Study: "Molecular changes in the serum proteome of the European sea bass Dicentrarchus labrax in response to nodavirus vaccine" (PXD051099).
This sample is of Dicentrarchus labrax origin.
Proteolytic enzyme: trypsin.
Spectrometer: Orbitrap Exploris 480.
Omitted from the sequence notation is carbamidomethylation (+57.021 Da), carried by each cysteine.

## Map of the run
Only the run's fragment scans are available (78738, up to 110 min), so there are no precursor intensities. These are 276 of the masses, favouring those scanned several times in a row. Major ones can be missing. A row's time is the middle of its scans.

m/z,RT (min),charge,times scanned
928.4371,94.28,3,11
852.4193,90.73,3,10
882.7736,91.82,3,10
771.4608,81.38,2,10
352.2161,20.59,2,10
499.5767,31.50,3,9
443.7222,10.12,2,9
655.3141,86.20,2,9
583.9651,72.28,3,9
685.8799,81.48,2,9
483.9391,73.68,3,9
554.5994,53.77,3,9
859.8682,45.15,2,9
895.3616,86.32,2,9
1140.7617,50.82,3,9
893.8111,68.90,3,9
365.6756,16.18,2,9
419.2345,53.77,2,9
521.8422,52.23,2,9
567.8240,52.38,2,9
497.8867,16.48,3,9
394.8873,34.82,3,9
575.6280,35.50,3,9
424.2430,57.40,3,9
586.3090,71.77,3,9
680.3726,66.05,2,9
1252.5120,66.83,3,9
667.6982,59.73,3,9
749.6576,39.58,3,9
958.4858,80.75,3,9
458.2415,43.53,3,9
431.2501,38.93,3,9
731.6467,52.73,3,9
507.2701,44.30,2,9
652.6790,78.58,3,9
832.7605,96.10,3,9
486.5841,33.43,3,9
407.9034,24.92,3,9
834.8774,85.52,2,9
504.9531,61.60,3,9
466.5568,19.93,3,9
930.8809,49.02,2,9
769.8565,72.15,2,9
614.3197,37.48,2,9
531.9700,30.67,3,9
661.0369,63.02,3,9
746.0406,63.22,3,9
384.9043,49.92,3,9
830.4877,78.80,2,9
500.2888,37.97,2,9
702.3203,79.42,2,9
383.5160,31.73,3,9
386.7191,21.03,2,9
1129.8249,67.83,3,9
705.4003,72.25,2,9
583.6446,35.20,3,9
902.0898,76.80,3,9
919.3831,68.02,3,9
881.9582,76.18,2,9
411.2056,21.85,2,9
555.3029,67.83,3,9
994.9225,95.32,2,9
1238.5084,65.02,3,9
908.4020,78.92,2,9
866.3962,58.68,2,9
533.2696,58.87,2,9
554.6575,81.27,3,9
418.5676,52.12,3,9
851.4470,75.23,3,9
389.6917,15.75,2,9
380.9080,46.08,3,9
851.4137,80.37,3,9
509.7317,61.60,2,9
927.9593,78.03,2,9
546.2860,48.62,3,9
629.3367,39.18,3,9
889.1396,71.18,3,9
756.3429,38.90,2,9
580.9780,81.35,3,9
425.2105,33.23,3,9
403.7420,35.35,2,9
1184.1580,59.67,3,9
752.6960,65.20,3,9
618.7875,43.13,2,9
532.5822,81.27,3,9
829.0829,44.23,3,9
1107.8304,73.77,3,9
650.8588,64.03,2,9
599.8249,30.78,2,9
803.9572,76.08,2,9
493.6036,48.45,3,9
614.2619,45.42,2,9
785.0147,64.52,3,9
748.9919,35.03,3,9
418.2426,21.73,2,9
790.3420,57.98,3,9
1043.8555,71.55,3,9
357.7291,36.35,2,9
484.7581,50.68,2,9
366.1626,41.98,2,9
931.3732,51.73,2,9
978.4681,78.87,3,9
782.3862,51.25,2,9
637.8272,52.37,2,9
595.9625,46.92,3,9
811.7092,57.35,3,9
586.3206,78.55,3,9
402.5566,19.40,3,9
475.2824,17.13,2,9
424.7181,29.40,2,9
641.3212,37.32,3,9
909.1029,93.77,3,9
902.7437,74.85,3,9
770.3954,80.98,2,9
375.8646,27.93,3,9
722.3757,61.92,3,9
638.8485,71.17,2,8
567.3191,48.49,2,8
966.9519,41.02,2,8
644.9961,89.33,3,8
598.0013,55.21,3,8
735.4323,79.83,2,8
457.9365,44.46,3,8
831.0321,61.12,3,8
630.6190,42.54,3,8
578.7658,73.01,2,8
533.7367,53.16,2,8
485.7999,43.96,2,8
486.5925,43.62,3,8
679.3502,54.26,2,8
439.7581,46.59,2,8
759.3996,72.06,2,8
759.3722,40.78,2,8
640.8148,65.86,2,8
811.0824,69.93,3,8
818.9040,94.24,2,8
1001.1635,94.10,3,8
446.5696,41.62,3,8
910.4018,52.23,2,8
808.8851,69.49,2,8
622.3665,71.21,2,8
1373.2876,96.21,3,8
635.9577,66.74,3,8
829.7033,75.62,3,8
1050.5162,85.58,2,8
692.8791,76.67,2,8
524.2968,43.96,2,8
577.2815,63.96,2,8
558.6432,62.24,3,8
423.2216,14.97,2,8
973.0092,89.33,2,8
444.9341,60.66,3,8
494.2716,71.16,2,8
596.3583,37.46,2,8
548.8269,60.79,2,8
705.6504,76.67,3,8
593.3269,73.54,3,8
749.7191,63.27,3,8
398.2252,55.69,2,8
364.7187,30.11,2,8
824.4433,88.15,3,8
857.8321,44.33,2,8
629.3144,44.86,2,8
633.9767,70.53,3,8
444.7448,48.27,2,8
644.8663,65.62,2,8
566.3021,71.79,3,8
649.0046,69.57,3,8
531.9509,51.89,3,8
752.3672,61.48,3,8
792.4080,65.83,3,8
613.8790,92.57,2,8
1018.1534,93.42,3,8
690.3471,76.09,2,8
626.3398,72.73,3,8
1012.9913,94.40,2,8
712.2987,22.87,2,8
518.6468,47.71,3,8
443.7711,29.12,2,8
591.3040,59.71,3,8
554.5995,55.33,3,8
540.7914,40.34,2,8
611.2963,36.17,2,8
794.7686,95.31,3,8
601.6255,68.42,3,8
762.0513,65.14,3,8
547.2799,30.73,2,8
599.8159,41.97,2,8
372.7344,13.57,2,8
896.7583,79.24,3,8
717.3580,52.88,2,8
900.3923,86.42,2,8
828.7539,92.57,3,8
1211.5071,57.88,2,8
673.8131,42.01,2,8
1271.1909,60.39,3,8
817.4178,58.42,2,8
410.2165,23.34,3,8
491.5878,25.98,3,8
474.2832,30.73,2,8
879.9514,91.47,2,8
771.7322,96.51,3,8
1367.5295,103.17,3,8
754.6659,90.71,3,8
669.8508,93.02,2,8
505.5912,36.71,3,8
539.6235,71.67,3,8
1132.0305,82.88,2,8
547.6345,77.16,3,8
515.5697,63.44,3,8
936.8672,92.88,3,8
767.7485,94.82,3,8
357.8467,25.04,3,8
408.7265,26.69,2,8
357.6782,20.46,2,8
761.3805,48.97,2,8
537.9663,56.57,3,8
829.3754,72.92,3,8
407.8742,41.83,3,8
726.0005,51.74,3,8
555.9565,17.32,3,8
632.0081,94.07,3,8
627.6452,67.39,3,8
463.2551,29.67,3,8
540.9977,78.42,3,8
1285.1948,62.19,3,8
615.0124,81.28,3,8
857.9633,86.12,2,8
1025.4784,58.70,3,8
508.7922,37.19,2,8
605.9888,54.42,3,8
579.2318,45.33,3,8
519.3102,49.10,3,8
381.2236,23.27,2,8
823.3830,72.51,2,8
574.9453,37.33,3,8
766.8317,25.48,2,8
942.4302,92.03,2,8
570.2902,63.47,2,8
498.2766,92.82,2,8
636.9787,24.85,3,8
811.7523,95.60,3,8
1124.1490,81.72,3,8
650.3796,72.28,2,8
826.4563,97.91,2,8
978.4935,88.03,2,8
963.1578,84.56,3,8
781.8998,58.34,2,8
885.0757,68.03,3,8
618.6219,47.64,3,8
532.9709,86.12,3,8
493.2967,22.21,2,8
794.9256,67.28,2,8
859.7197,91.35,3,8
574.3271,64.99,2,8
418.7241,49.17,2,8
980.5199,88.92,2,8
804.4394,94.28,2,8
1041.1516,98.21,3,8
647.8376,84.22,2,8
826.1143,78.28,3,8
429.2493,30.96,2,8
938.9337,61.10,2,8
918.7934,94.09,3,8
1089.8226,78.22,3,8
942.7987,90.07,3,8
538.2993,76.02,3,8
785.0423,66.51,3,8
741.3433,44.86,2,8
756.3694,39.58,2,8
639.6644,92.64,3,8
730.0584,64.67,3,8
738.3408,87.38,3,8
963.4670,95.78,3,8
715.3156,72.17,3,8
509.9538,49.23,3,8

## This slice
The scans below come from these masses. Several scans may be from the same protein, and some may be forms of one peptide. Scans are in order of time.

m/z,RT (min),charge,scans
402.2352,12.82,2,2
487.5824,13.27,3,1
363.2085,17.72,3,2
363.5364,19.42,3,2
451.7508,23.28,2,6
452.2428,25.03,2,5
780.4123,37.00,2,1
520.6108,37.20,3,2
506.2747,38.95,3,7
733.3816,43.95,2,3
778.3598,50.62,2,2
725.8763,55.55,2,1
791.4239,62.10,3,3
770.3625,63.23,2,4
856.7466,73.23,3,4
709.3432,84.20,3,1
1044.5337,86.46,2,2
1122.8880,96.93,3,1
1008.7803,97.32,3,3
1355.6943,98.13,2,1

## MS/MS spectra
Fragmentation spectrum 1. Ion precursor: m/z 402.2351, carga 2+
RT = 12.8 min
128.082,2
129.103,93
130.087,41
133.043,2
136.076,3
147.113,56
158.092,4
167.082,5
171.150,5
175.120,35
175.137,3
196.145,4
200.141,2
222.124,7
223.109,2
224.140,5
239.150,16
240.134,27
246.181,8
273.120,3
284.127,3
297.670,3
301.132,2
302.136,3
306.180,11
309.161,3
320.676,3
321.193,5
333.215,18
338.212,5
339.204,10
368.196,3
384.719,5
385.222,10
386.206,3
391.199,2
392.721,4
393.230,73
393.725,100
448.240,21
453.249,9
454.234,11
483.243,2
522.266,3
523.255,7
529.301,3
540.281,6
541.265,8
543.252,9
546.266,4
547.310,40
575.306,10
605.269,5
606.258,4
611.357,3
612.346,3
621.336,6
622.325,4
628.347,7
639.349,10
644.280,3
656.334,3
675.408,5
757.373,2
Peptide candidates:
  QKVDSVK	99%
Protein: Vitellogenin domain-containing protein (apobb.1, A0A8C4GX89)
Fragment annotation:
y1-H2O: 129.103
y1-NH3: 130.087
y1: 147.113
b2-H2O: 239.150
b2-NH3: 240.134
y2: 246.181
int. VDS-H2O: 284.127
int. VDS: 302.136
y3: 333.215
y6 2+: 338.212
b3-NH3: 339.204
precursor-H2O 2+: 393.230
precursor-NH3 2+: 393.725
y4: 448.240
b4-H2O: 453.249
b4-NH3: 454.234
y5-H2O: 529.301
b5-H2O: 540.281
b5-NH3: 541.265
y5: 547.310
b6-H2O: 639.349
y6: 675.408

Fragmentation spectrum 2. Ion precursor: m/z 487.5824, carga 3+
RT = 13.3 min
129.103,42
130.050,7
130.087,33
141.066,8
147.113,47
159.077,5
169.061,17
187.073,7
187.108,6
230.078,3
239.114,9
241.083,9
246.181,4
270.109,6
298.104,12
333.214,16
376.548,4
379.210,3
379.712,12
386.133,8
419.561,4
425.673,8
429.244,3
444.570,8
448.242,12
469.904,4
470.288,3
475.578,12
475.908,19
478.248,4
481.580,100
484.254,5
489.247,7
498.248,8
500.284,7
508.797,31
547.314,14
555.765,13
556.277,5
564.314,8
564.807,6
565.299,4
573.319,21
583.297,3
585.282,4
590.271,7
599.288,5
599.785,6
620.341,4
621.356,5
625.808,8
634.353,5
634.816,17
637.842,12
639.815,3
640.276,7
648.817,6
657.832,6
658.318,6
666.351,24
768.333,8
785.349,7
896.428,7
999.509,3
Compared with scan 1, this peptide measures about 657.27 Da heavier. Shared peaks include that scan's y1, y2, y3, y4 and y5.
Peptide candidates:
  EGEEGRQKVDSVK	99%
Protein: Vitellogenin domain-containing protein (apobb.1, A0A8C4GX89)
Fragment annotation:
y1-H2O: 129.103
y1-NH3: 130.087
y1: 147.113
a2: 159.077
b2-H2O: 169.061
b2: 187.073
int. SV: 187.108
y2: 246.181
b3-H2O: 298.104
y3: 333.214
y12 3+: 444.570
y4: 448.242
int. GRQK: 470.288
precursor-H2O 3+: 481.580
b9-H2O 2+: 498.248
y9-NH3 2+: 500.284
y9 2+: 508.797
y5: 547.314
b10-H2O 2+: 555.765
y10-H2O 2+: 564.314
y10-NH3 2+: 564.807
y10 2+: 573.319
y11 2+: 637.842
b6-H2O: 640.276
b12-H2O 2+: 648.817
y12-NH3 2+: 657.832
y12 2+: 666.351
b7-H2O: 768.333
b8-H2O: 896.428

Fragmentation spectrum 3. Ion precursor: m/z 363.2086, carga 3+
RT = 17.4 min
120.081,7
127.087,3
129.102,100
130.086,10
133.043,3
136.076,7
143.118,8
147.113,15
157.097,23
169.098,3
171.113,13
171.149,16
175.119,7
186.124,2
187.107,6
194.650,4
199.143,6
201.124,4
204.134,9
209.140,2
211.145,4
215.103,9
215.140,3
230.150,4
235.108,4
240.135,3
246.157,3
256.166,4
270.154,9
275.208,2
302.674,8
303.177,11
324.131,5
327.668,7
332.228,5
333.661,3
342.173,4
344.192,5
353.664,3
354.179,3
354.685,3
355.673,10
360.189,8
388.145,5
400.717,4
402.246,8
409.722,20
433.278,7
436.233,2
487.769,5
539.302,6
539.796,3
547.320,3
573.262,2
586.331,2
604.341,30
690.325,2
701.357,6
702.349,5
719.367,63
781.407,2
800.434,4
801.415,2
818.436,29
Peptide candidates:
  LGVVDGNTKGK	99%
Protein: Vitellogenin domain-containing protein (apobb.1, A0A8C4GX89)
Fragment annotation:
y1-H2O: 129.102
y1-NH3: 130.086
a2: 143.118
y1: 147.113
int. GV: 157.097
b2: 171.113
int. VV-CO: 171.149
y2-H2O: 186.124
y2-NH3: 187.107
int. VV: 199.143
y2: 204.134
int. VD: 215.103
int. TK: 230.150
int. GVV: 256.166
y6 2+: 302.674
y3: 332.228
int. NTK: 344.192
y7 2+: 360.189
int. DGNT: 388.145
y8-H2O 2+: 400.717
y8 2+: 409.722
y4: 433.278
y10 2+: 487.769
y5: 547.320
y6-H2O: 586.331
y6: 604.341
y7-H2O: 701.357
y7: 719.367
y8-NH3: 801.415
y8: 818.436

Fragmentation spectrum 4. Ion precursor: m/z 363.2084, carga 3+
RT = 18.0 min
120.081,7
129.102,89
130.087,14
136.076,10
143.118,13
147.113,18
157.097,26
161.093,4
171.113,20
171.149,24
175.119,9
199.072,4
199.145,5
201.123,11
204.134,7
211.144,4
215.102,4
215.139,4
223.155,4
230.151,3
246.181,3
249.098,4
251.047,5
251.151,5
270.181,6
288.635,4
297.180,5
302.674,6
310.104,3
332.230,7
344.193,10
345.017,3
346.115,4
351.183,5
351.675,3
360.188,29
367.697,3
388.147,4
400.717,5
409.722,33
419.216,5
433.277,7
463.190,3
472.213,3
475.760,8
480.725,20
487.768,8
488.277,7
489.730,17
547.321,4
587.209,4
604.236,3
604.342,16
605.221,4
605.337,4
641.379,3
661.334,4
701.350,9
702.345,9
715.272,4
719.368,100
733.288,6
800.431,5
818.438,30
The same precursor as scan 3. Shared peaks include scan 3's y5, y6, y6 2+, y7, y7 2+, y8, y8 2+ and y10 2+.
Peptide candidates:
  LGVVDGNTKGK	99%
Protein: Vitellogenin domain-containing protein (apobb.1, A0A8C4GX89)
Fragment annotation:
y1-H2O: 129.102
y1-NH3: 130.087
a2: 143.118
y1: 147.113
int. GV: 157.097
b2: 171.113
int. VV-CO: 171.149
int. VV: 199.145
y2: 204.134
int. VD: 215.102
int. TK: 230.151
b3: 270.181
y6 2+: 302.674
y3: 332.230
int. NTK: 344.193
y7-H2O 2+: 351.183
y7-NH3 2+: 351.675
y7 2+: 360.188
int. DGNT: 388.147
y8-H2O 2+: 400.717
y8 2+: 409.722
y4: 433.277
y10 2+: 487.768
y5: 547.321
y6: 604.342
y7-NH3: 702.345
y7: 719.368
y8-H2O: 800.431
y8: 818.438

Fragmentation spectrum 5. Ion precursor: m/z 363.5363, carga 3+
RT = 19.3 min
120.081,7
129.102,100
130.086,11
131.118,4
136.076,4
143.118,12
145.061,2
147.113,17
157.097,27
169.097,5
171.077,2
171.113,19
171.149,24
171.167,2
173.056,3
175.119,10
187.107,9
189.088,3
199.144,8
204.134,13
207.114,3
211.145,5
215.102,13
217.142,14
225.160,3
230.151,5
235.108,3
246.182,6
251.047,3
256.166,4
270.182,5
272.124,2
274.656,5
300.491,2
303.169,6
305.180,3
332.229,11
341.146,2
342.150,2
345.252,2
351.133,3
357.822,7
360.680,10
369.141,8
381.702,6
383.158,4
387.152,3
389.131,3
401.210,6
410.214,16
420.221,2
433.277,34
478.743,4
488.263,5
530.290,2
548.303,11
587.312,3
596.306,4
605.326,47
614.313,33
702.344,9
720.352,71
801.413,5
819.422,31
Against scan 3, this peptide measures about 0.98 Da heavier. The peaks in common include scan 3's b2, y1, y2, y3 and y4. Shifted by that mass, divided by the ion's charge: that scan's y5 to 548.303, y6 to 605.326, y6 2+ to 303.169, y7 to 720.352, y7 2+ to 360.680.
Peptide candidates:
  LGVVDGN(deam)TKGK	99%
Protein: Vitellogenin domain-containing protein (apobb.1, A0A8C4GX89)
Fragment annotation:
y1-H2O: 129.102
y1-NH3: 130.086
a2: 143.118
int. DG-CO: 145.061
y1: 147.113
int. GV: 157.097
b2: 171.113
int. VV-CO: 171.149
int. DG: 173.056
y2-NH3: 187.107
int. VV: 199.144
y2: 204.134
int. VD: 215.102
y4 2+: 217.142
int. TK: 230.151
int. GVV: 256.166
b3: 270.182
int. VDG: 272.124
y5 2+: 274.656
y6 2+: 303.169
y3: 332.229
y7 2+: 360.680
int. VDGN(deam): 387.152
int. DGN(deam)T: 389.131
y8-H2O 2+: 401.210
y8 2+: 410.214
y4: 433.277
y10 2+: 488.263
y5-H2O: 530.290
y5: 548.303
y6-H2O: 587.312
y6: 605.326
y7-H2O: 702.344
y7: 720.352
y8-H2O: 801.413
y8: 819.422

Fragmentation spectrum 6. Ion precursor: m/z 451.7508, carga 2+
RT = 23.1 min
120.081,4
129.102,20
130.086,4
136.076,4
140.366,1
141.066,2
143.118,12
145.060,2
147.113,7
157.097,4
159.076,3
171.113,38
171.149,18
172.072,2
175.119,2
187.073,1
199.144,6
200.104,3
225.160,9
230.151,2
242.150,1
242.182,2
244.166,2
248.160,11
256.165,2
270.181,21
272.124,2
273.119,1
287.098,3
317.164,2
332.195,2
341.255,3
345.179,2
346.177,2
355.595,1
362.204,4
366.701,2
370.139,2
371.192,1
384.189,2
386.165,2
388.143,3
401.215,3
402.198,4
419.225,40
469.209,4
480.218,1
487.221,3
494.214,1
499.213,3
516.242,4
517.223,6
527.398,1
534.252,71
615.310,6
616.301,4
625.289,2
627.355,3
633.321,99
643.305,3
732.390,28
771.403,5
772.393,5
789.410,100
Relative to scan 4, the neutral mass is about 185.12 Da lighter. Recurring here: scan 4's b2, b3 and y1. Moved by the same mass: that scan's y4 to 248.160 (y2 here), y5 to 362.204 (y3 here), y6 to 419.225 (y4 here), y7 to 534.252 (y5 here), y8 to 633.321 (y6 here).
Peptide candidates:
  LGVVDGNTK	99%
Protein: Vitellogenin domain-containing protein (apobb.1, A0A8C4GX89)
Fragment annotation:
y1-H2O: 129.102
y1-NH3: 130.086
a2: 143.118
y1: 147.113
int. GV: 157.097
b2: 171.113
int. VV-CO: 171.149
int. GN: 172.072
int. VV: 199.144
y2-H2O: 230.151
y2: 248.160
int. GVV: 256.165
b3: 270.181
int. VDG: 272.124
int. GNT: 273.119
int. DGN: 287.098
y6 2+: 317.164
y3-NH3: 345.179
y3: 362.204
y7 2+: 366.701
int. GVVD: 371.192
int. VDGN: 386.165
int. DGNT: 388.143
y4-H2O: 401.215
y4-NH3: 402.198
y4: 419.225
y5-H2O: 516.242
y5-NH3: 517.223
y5: 534.252
y6-H2O: 615.310
y6: 633.321
y7: 732.390
y8-H2O: 771.403
y8: 789.410

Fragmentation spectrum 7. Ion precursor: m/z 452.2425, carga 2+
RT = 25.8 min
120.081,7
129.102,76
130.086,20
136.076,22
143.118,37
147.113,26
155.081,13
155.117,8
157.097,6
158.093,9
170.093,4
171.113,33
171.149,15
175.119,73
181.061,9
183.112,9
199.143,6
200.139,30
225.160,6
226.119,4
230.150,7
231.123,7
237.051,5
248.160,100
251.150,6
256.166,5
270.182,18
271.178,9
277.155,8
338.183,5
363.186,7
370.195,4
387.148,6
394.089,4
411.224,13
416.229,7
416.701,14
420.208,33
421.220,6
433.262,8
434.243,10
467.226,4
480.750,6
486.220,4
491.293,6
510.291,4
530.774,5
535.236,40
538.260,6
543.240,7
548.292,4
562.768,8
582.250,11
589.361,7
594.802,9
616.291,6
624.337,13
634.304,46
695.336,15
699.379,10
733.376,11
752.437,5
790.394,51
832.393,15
Compared with scan 6, the neutral mass is about 0.98 Da heavier. Recurring here: that scan's b2, b3, y1 and y2. Moved by the same mass: scan 6's y3 to 363.186, y4 to 420.208, y5 to 535.236, y6 to 634.304, y7 to 733.376.
Peptide candidates:
  LGVVDGN(deam)TK	99%
Protein: Vitellogenin domain-containing protein (apobb.1, A0A8C4GX89)
Fragment annotation:
y1-H2O: 129.102
y1-NH3: 130.086
a2: 143.118
y1: 147.113
int. GV: 157.097
b2: 171.113
int. VV-CO: 171.149
int. VV: 199.143
y2-H2O: 230.150
y2: 248.160
int. GVV: 256.166
b3: 270.182
y3: 363.186
int. VDGN(deam): 387.148
y4: 420.208
y5: 535.236
y6-H2O: 616.291
y6: 634.304
y7: 733.376
y8: 790.394

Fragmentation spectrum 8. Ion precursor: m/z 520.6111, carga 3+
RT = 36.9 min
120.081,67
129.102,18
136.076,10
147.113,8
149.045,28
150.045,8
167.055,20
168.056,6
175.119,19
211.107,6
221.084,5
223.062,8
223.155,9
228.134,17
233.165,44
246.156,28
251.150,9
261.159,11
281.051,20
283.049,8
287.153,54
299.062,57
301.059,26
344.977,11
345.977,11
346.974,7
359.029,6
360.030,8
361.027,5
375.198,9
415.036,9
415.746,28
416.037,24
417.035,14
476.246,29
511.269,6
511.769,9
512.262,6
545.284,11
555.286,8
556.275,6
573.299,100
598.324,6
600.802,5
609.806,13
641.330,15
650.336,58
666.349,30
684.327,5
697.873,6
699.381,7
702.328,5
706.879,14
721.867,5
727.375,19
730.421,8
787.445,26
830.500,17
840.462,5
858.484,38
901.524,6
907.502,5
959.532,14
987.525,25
Peptide candidates:
  FILRAEGAEPTEAR	99%
Protein: Vitellogenin domain-containing protein (apobb.1, A0A8C4GX89)
Fragment annotation:
imm F: 120.081
y1: 175.119
a2: 233.165
y2: 246.156
b2: 261.159
y5 2+: 287.153
y3: 375.198
y4: 476.246
y5-H2O: 555.286
y5-NH3: 556.275
y5: 573.299
y12-H2O 2+: 641.330
y12 2+: 650.336
y6-H2O: 684.327
y13-H2O 2+: 697.873
y13 2+: 706.879
b6: 730.421
b7: 787.445
b8: 858.484
a9: 959.532
b9: 987.525

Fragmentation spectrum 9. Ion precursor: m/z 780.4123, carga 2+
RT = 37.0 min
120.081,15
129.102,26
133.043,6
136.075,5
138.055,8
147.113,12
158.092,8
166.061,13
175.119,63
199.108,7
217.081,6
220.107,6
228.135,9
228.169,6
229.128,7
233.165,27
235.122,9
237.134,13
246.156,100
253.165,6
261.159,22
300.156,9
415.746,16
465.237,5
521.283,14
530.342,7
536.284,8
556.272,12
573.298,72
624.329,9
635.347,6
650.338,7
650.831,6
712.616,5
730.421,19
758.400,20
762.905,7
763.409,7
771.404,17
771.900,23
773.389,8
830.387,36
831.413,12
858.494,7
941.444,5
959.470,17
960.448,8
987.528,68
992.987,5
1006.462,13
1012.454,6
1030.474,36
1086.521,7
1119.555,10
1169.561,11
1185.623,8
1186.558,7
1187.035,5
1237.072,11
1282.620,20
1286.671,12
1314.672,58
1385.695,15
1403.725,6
The same neutral mass as scan 8, in a different charge state and at about the same time. Recurring here: that scan's b2, b6, b8, b9, y1, y2, y5 and y12 2+.
Peptide candidates:
  FILRAEGAEPTEAR	99%
Protein: Vitellogenin domain-containing protein (apobb.1, A0A8C4GX89)
Fragment annotation:
imm F: 120.081
y1-NH3: 158.092
y1: 175.119
int. PT: 199.108
y2-NH3: 229.128
a2: 233.165
y2: 246.156
b2: 261.159
b4: 530.342
y5-NH3: 556.272
y5: 573.298
y12 2+: 650.338
b6: 730.421
precursor-H2O 2+: 771.404
precursor-NH3 2+: 771.900
y7: 773.389
y8: 830.387
b8: 858.494
y9-H2O: 941.444
b9: 987.528
y10-H2O: 1012.454
y10: 1030.474
y11-NH3: 1169.561
b11: 1185.623
y11: 1186.558
y12-NH3: 1282.620
a12: 1286.671
b12: 1314.672
b13: 1385.695

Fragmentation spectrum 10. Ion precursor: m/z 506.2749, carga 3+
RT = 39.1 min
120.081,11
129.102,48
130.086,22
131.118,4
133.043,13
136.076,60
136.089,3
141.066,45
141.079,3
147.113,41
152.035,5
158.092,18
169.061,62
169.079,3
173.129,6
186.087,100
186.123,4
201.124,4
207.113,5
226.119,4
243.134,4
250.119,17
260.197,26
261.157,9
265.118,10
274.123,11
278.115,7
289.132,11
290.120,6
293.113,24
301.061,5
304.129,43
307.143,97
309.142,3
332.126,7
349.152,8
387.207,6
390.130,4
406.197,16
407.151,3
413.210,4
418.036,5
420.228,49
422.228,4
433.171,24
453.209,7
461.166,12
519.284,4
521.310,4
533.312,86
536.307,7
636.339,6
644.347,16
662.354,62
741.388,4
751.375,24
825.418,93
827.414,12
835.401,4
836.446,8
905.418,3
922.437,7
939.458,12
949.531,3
Peptide candidates:
  GKGTHSISLDFINK	90%
Protein: Vitellogenin domain-containing protein (apobb.1, A0A8C4GX89)
Fragment annotation:
imm F: 120.081
y1-H2O: 129.102
y1-NH3: 130.086
y1: 147.113
b2: 186.123
b3-NH3: 226.119
y2: 261.157
y4: 521.310
y5: 636.339
b8-NH3: 751.375
y7: 836.446
y8: 949.531
Likely co-fragmented peptide: ANYELLCK (2+), giving b2 186.087, y2 307.143, b3 349.152, y3 420.228, y4 533.312, y5 662.354, y6 825.418, y7 939.458

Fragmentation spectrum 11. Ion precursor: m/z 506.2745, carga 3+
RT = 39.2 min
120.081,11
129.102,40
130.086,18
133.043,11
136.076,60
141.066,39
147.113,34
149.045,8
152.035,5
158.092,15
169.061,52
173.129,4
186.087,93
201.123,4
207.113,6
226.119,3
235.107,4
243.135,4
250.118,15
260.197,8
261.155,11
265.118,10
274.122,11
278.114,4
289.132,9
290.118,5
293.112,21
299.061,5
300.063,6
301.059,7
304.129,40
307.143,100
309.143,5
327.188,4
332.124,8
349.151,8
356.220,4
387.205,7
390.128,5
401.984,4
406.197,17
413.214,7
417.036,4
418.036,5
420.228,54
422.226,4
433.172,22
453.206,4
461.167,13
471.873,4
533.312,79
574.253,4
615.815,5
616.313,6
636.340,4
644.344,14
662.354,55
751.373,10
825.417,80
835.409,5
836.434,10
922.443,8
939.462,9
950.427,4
The same precursor as scan 10 and at about the same time. The peaks in common include that scan's y1, y2 and y5.
Peptide candidates:
  GKGTHSISLDFINK	60%
  something unlisted	40%
Protein: Vitellogenin domain-containing protein (apobb.1, A0A8C4GX89), if the peptide is right
Fragment annotation:
imm F: 120.081
y1-H2O: 129.102
y1-NH3: 130.086
y1: 147.113
b3-NH3: 226.119
y2: 261.155
y5: 636.340
b8-NH3: 751.373
Likely co-fragmented peptide: ANYELLCK (2+), giving b2 186.087, y2 307.143, b3 349.151, y3 420.228, y4 533.312, y5 662.354, y6 825.417, y7 939.462

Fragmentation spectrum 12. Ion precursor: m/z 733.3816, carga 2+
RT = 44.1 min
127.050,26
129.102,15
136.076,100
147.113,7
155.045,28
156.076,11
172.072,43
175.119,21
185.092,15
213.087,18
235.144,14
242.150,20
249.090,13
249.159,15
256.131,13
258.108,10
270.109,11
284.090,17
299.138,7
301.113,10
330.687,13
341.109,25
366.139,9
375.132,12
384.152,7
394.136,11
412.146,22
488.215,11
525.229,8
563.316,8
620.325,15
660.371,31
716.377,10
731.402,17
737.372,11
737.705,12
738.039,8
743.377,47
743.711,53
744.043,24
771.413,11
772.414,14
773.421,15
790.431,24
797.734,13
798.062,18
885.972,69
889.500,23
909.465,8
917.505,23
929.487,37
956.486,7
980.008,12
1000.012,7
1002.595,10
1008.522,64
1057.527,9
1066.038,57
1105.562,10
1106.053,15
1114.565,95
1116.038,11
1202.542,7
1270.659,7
Peptide candidates:
  M(ox)TNTLVAVTGSEVK	90%
Protein: Vitellogenin domain-containing protein (apobb.1, A0A8C4GX89)
Fragment annotation:
y1-H2O: 129.102
y1: 147.113
b2-CH4SO: 185.092
b2: 249.090
b3-CH4SO: 299.138
y6: 620.325
y8-H2O: 772.414
y8: 790.431
y9: 889.500

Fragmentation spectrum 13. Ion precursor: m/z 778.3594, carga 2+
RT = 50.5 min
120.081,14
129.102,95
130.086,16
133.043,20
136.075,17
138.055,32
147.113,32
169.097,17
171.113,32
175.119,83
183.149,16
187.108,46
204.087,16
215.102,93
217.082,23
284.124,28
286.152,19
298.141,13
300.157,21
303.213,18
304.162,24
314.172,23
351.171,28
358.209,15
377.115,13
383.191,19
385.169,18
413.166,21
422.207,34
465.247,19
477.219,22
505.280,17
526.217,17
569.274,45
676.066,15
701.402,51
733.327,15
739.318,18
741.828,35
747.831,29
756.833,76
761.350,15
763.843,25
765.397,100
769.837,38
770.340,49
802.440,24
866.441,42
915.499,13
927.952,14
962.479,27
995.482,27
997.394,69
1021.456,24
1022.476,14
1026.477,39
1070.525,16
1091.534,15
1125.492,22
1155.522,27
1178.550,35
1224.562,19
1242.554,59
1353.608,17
Peptide candidates:
  VDVSECTPVFAGM(ox)K	99%
Protein: Vitellogenin domain-containing protein (apobb.1, A0A8C4GX89)
Fragment annotation:
imm F: 120.081
y1-H2O: 129.102
y1-NH3: 130.086
imm C(cam): 133.043
y1: 147.113
a2: 187.108
b2: 215.102
b3: 314.172
y3: 351.171
y4-CH4SO: 358.209
int. SEC: 377.115
b4-H2O: 383.191
y4: 422.207
y5-CH4SO: 505.280
y5: 569.274
y7-CH4SO: 701.402
y7: 765.397
precursor-NH3 2+: 769.837
precursor-NH3 2+ isotope: 770.340
y8: 866.441
y9-CH4SO: 962.479
y9: 1026.477
y10: 1155.522
y11-CH4SO: 1178.550
y11: 1242.554

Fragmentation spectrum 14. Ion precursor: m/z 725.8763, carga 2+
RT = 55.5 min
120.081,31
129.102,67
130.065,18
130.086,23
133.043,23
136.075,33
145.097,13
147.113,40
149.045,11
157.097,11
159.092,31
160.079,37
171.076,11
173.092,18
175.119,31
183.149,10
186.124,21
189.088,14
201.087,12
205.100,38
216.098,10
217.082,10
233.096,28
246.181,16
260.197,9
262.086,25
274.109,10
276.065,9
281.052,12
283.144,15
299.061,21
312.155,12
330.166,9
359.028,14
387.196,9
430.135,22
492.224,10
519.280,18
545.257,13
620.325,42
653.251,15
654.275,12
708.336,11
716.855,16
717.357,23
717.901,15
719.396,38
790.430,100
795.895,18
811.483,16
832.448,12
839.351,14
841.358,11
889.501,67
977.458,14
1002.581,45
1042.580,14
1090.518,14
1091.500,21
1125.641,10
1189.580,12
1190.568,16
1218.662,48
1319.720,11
Relative to scan 12, the neutral mass is about 15.01 Da lighter. Shared peaks include that scan's y1, y6, y8 and y9.
Peptide candidates:
  MTN(deam)TLVAVTGSEVK	98%
Protein: Vitellogenin domain-containing protein (apobb.1, A0A8C4GX89)
Fragment annotation:
y1-H2O: 129.102
y1-NH3: 130.086
y1: 147.113
a2: 205.100
b2: 233.096
y2: 246.181
int. N(deam)TL-H2O: 312.155
int. N(deam)TL: 330.166
y5: 519.280
y6: 620.325
precursor-NH3 2+: 717.357
y7: 719.396
y8: 790.430
y9: 889.501
y10: 1002.581
y12: 1218.662
y13: 1319.720

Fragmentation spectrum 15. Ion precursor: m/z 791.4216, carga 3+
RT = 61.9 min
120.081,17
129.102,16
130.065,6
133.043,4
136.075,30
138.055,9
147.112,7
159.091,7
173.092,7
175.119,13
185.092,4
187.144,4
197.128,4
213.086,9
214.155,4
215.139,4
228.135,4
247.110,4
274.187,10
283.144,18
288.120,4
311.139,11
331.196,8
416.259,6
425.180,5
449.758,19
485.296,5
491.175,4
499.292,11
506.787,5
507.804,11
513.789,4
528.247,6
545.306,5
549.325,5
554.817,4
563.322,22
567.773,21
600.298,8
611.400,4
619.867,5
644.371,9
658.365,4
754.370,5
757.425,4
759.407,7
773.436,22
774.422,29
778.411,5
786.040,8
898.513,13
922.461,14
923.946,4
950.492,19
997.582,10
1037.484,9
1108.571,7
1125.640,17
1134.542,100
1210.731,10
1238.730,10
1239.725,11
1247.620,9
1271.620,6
Peptide candidates:
  RKNVITADVQIPDYDVEAGLR	99%
Protein: Vitellogenin domain-containing protein (apobb.1, A0A8C4GX89)
Fragment annotation:
imm Y: 136.075
int. TA: 173.092
y1: 175.119
int. PD-CO: 185.092
int. IT-CO: 187.144
int. IT-H2O: 197.128
int. PD: 213.086
int. IT: 215.139
int. VQ: 228.135
int. TAD: 288.120
y4: 416.259
b8 2+: 449.758
int. PDYD: 491.175
b9 2+: 499.292
y5: 545.306
b10-NH3 2+: 554.817
b10 2+: 563.322
y10 2+: 567.773
b5: 611.400
b11 2+: 619.867
y6: 644.371
y7: 759.407
b8: 898.513
y8: 922.461
b9: 997.582
y9: 1037.484
y20 2+: 1108.571
b10: 1125.640
y10: 1134.542
a11: 1210.731
b11: 1238.730
b11 isotope: 1239.725
y11: 1247.620

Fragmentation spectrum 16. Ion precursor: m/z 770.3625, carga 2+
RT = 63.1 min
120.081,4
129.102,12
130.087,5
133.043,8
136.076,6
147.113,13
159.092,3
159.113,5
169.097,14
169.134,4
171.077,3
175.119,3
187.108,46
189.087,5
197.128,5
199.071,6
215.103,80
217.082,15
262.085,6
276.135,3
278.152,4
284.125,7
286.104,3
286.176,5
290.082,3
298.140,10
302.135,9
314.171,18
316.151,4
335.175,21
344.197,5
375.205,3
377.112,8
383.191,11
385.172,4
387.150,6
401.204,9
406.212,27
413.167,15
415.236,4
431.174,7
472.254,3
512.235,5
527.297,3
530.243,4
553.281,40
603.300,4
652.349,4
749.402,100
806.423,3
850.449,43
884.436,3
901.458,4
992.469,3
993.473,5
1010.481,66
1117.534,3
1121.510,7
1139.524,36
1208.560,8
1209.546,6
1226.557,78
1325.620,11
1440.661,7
Compared with scan 13, the neutral mass is about 15.99 Da lighter. Recurring here: that scan's b2, b3 and y1. Moved by the same mass: that scan's y3 to 335.175, y4 to 406.212, y5 to 553.281, y7 to 749.402, y8 to 850.449.
Peptide candidates:
  VDVSECTPVFAGMK	99%
Protein: Vitellogenin domain-containing protein (apobb.1, A0A8C4GX89)
Fragment annotation:
imm F: 120.081
y1-H2O: 129.102
y1-NH3: 130.087
imm C(cam): 133.043
y1: 147.113
int. PV-CO: 169.134
a2: 187.108
int. SE-CO: 189.087
int. PV: 197.128
int. SE-H2O: 199.071
b2: 215.103
int. SE: 217.082
int. CT: 262.085
int. FAG: 276.135
y2: 278.152
int. DVS-H2O: 284.125
a3: 286.176
int. EC: 290.082
int. VSE-H2O: 298.140
int. DVS: 302.135
b3: 314.171
int. VSE: 316.151
y3: 335.175
int. PVF: 344.197
y7 2+: 375.205
int. SEC: 377.112
b4-H2O: 383.191
b4: 401.204
y4: 406.212
int. PVFA: 415.236
int. PVFAG: 472.254
b5-H2O: 512.235
b5: 530.243
y5: 553.281
int. PVFAGM: 603.300
y6: 652.349
y7: 749.402
y8: 850.449
y9-H2O: 992.469
y9: 1010.481
y10-H2O: 1121.510
y10: 1139.524
y11: 1226.557
y12: 1325.620
y13: 1440.661

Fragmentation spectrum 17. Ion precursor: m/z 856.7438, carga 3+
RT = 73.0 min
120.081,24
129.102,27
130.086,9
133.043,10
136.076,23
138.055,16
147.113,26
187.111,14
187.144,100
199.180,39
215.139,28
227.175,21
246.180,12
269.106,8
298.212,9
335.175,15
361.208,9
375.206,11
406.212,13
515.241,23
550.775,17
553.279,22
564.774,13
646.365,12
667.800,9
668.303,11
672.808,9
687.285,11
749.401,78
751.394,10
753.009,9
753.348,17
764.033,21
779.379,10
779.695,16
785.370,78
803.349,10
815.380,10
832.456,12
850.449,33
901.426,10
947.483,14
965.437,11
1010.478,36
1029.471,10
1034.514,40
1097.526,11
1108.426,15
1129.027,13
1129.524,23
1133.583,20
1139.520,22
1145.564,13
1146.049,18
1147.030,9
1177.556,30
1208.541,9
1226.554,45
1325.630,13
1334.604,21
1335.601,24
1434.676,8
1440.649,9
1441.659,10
Compared with scan 16, this peptide measures about 1028.50 Da heavier. Shared peaks include that scan's y7, y7 2+, y8, y9, y10, y11, y12 and y13.
Peptide candidates:
  TIPPMVM(ox)DKVDVSECTPVFAGMK	90%
  TIPPM(ox)VMDKVDVSECTPVFAGMK	5%
The peaks do not settle the modification site.
Protein: Vitellogenin domain-containing protein (apobb.1, A0A8C4GX89)
Fragment annotation (first sequence):
imm F: 120.081
y1-H2O: 129.102
y1-NH3: 130.086
imm C(cam): 133.043
y1: 147.113
a2: 187.144
b2: 215.139
y3: 335.175
y7 2+: 375.206
y4: 406.212
y5: 553.279
int. PPMVM(ox)D: 687.285
y7: 749.401
y21 3+: 785.370
y8: 850.449
b8: 901.426
y17 2+: 965.437
y9: 1010.478
y20 2+: 1129.027
y20 2+ isotope: 1129.524
y10: 1139.520
b21 2+: 1146.049
y21 2+: 1177.556
y11-H2O: 1208.541
y11: 1226.554
y12: 1325.630
y13: 1440.649
y13 isotope: 1441.659

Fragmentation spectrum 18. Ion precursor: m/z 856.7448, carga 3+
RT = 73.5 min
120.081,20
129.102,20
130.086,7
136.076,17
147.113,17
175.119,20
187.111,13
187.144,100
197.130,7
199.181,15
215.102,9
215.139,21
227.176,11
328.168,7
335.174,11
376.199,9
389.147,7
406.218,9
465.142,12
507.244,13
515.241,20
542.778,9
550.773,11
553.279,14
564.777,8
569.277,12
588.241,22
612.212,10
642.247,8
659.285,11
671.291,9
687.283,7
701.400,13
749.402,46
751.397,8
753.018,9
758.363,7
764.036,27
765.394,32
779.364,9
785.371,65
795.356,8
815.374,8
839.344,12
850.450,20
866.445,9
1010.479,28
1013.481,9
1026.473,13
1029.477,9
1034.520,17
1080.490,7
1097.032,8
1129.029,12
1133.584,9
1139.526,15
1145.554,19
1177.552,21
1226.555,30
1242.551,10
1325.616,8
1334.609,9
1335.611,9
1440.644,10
The same precursor as scan 17. Shared peaks include that scan's y9, y10, y11, y12, y13, y20 2+, y21 2+ and y21 3+.
Peptide candidates:
  TIPPMVM(ox)DKVDVSECTPVFAGMK	60%
  TIPPM(ox)VMDKVDVSECTPVFAGMK	40%
The peaks do not settle the modification site.
Protein: Vitellogenin domain-containing protein (apobb.1, A0A8C4GX89)
Fragment annotation (first sequence):
imm F: 120.081
y1-H2O: 129.102
y1-NH3: 130.086
y1: 147.113
a2: 187.144
b2-H2O: 197.130
int. VD: 215.102
b2: 215.139
int. PMV: 328.168
y3: 335.174
y4: 406.218
y5: 553.279
int. PPMVM(ox)D: 687.283
y7: 749.402
y20 3+: 753.018
y21 3+: 785.371
y8: 850.450
y9: 1010.479
y19 2+: 1080.490
y20 2+: 1129.029
y10: 1139.526
y21-CH4SO 2+: 1145.554
y21 2+: 1177.552
y11: 1226.555
y12: 1325.616
y13: 1440.644

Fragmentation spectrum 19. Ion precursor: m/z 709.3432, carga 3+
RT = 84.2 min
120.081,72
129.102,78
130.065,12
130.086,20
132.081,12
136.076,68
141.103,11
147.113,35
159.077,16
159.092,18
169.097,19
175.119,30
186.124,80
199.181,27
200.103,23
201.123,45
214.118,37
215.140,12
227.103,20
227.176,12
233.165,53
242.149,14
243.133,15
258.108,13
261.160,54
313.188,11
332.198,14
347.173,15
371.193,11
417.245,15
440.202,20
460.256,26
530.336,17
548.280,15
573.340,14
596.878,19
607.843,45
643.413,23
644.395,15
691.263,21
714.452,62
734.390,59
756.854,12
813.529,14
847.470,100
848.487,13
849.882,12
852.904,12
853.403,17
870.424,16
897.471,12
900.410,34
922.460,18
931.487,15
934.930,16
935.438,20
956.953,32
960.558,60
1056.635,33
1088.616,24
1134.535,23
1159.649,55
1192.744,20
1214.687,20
Peptide candidates:
  NVITADVQIPDYDVEAGLR and a potassium ion in place of a proton (+37.956 Da), position not fixed by the fragments	40%
  something unlisted	60%
Protein: Vitellogenin domain-containing protein (apobb.1, A0A8C4GX89), if the peptide is right
Fragment annotation:
imm Y: 136.076
y1: 175.119
a2: 186.124
b2: 214.118
y7-H2O 2+: 371.193
y15 2+: 849.882
y16 2+: 900.410
y8: 922.460
y17 2+: 956.953
y10: 1134.535

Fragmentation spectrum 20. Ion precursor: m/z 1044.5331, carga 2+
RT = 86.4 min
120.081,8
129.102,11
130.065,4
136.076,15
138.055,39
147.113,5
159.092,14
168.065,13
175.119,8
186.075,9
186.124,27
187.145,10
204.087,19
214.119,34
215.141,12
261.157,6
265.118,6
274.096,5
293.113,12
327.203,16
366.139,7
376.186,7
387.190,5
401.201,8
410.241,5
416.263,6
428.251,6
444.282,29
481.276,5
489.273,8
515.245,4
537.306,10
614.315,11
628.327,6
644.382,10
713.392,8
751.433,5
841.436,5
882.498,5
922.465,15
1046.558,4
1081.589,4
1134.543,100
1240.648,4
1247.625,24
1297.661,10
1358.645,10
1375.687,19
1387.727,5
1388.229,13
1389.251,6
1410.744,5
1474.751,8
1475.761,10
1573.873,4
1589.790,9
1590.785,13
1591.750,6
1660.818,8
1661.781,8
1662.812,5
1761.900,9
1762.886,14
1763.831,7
Against scan 15, this peptide measures about 284.19 Da lighter. The peaks in common include that scan's y1, y4, y8, y10 and y11. Shifted by that mass: that scan's b5 to 327.203 (b3 here), b8 to 614.315 (b6 here), b10 to 841.436 (b8 here).
Peptide candidates:
  NVITADVQIPDYDVEAGLR	99%
Protein: Vitellogenin domain-containing protein (apobb.1, A0A8C4GX89)
Fragment annotation:
imm Y: 136.076
y1: 175.119
a2: 186.124
int. IT-CO: 187.145
b2: 214.119
int. IT: 215.141
b3: 327.203
int. TADV: 387.190
int. ITAD: 401.201
b4-H2O: 410.241
y4: 416.263
b4: 428.251
b5-H2O: 481.276
b6: 614.315
b8: 841.436
y8: 922.465
y10: 1134.543
y11: 1247.625
y12: 1375.687
y13: 1474.751
y13 isotope: 1475.761
y14: 1589.790
y14 isotope: 1590.785
y15: 1660.818

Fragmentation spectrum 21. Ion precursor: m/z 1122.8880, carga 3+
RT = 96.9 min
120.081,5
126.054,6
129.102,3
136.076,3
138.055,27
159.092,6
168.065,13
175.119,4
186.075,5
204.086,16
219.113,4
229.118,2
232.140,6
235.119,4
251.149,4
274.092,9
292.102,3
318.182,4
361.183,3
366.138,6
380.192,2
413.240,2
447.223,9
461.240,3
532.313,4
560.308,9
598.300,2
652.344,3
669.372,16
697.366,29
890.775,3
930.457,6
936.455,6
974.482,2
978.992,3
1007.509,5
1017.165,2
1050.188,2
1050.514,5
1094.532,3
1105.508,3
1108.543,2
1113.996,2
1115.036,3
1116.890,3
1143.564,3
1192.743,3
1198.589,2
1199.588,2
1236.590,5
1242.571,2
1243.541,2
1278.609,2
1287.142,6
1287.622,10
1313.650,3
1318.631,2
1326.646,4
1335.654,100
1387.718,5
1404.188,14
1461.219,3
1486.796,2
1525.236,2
Peptide candidates:
  FAVELHPTGEVTEYTATVAYELLREGEEGR	90%
Protein: Vitellogenin domain-containing protein (apobb.1, A0A8C4GX89)
Fragment annotation:
imm F: 120.081
imm Y: 136.076
y1: 175.119
b2: 219.113
int. VE: 229.118
y2: 232.140
int. HP: 235.119
int. LH: 251.149
b3: 318.182
y3: 361.183
int. ELH: 380.192
int. AVEL: 413.240
b4: 447.223
a5: 532.313
b5: 560.308
a6: 669.372
b6: 697.366
y17 2+: 978.992
y27 3+: 1017.165
y28 3+: 1050.188
y28 3+ isotope: 1050.514
precursor-H2O 3+: 1116.890
y20 2+: 1143.564
y22 2+: 1236.590
y23-NH3 2+: 1278.609
y24-H2O 2+: 1326.646
y24 2+: 1335.654
y25 2+: 1404.188
y27 2+: 1525.236

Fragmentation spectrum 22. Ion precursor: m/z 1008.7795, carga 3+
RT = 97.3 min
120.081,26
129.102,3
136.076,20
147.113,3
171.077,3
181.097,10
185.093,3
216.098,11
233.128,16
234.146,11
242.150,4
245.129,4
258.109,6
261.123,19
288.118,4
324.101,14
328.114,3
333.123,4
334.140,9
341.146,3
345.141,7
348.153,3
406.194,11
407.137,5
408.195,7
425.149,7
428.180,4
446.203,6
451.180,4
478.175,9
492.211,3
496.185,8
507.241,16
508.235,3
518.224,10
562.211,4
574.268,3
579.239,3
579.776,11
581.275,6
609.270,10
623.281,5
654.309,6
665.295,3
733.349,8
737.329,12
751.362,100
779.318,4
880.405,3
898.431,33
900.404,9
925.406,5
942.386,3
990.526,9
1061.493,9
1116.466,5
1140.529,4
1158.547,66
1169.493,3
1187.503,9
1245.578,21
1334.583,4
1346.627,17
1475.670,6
Peptide candidates:
  YCTALQYTDAFSQETSPYFPFTGDSK	99%
Protein: Vitellogenin domain-containing protein (apobb.1, A0A8C4GX89)
Fragment annotation:
imm F: 120.081
y1-H2O: 129.102
imm Y: 136.076
y1: 147.113
int. SP: 185.093
int. SQ: 216.098
int. PY-CO: 233.128
y2: 234.146
int. LQ: 242.150
int. FP: 245.129
int. QE: 258.109
int. PY: 261.123
int. TDA: 288.118
b2: 324.101
int. CTA: 333.123
int. DAF: 334.140
int. SQE: 345.141
int. SPY: 348.153
y4: 406.194
b3-H2O: 407.137
b3: 425.149
int. CTAL: 446.203
int. YTDA: 451.180
b4-H2O: 478.175
int. FSQE: 492.211
b4: 496.185
y5: 507.241
int. PFTGD: 518.224
y10 2+: 579.776
a5: 581.275
b5: 609.270
y6: 654.309
y7-H2O: 733.349
b6: 737.329
y7: 751.362
y8: 898.431
y9: 1061.493
b9: 1116.466
y10-H2O: 1140.529
y10: 1158.547
b10-H2O: 1169.493
b10: 1187.503
y11: 1245.578
b11: 1334.583
y12: 1346.627
y13: 1475.670

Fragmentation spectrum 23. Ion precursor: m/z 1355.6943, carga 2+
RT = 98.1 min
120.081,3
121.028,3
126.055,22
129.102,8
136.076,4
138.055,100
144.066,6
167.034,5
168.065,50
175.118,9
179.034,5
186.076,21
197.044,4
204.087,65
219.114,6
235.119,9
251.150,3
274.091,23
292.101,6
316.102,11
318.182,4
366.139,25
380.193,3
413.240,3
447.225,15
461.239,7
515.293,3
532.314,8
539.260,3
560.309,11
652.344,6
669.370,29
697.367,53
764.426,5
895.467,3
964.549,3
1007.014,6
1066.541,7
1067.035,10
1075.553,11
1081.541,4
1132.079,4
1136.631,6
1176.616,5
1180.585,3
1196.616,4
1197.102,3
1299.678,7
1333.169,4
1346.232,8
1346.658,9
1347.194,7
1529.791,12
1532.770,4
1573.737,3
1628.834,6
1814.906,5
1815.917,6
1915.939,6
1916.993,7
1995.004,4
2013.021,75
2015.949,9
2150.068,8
Peptide candidates:
  FAVELHPTGEVTEYTATVAYELLR selected as M+1	99%
Protein: Vitellogenin domain-containing protein (apobb.1, A0A8C4GX89)
Fragment annotation:
imm F: 120.081
imm Y: 136.076
y1: 175.118
b2: 219.114
b3: 318.182
int. ELH: 380.193
int. AVEL: 413.240
b4: 447.225
a5: 532.314
b5: 560.309
a6: 669.370
b6: 697.367
y6: 764.426
b8: 895.467
y8: 964.549
y18 2+: 1007.014
y19-H2O 2+: 1066.541
y19-NH3 2+: 1067.035
y19 2+: 1075.553
b10: 1081.541
y20 2+: 1132.079
y10: 1136.631
b11: 1180.585
y21 2+: 1196.616
y11: 1299.678
precursor-NH3 2+: 1346.658
y13: 1529.791
b14: 1573.737
y14: 1628.834
y16: 1814.906
y16 isotope: 1815.917
y17: 1915.939
y18-H2O: 1995.004
y18: 2013.021
y19: 2150.068

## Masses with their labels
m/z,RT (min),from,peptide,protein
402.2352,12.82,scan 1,QKVDSVK,apobb.1
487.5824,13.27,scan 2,EGEEGRQKVDSVK,apobb.1
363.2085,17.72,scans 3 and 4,LGVVDGNTKGK,apobb.1
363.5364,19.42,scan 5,LGVVDGN(deam)TKGK,apobb.1
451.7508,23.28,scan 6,LGVVDGNTK,apobb.1
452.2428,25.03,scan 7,LGVVDGN(deam)TK,apobb.1
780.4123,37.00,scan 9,FILRAEGAEPTEAR,apobb.1
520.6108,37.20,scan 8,FILRAEGAEPTEAR,apobb.1
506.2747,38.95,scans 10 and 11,GKGTHSISLDFINK,apobb.1
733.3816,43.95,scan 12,M(ox)TNTLVAVTGSEVK,apobb.1
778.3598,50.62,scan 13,VDVSECTPVFAGM(ox)K,apobb.1
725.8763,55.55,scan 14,MTN(deam)TLVAVTGSEVK,apobb.1
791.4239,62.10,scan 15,RKNVITADVQIPDYDVEAGLR,apobb.1
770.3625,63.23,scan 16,VDVSECTPVFAGMK,apobb.1
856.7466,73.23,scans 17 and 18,TIPPMVM(ox)DKVDVSECTPVFAGMK (site uncertain),apobb.1
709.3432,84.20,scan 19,"NVITADVQIPDYDVEAGLR plus a potassium ion in place of a proton (+37.956 Da), site not determined (only a guess)","apobb.1, if the peptide is right"
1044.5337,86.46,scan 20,NVITADVQIPDYDVEAGLR,apobb.1
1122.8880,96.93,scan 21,FAVELHPTGEVTEYTATVAYELLREGEEGR,apobb.1
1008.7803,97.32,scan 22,YCTALQYTDAFSQETSPYFPFTGDSK,apobb.1
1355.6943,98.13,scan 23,FAVELHPTGEVTEYTATVAYELLR selected as M+1,apobb.1

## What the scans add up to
- Scans 1, 2, 3, 4, 5, 6, 7, 8, 9, 10, 12, 13, 14, 15, 16, 17, 18, 20, 21, 22 and 23: 14 peptides of Vitellogenin domain-containing protein (apobb.1, A0A8C4GX89). These scans cover residues 910-1023 and 1031-1074 of its 3807 residues. Scans 11 and 19 may belong here too.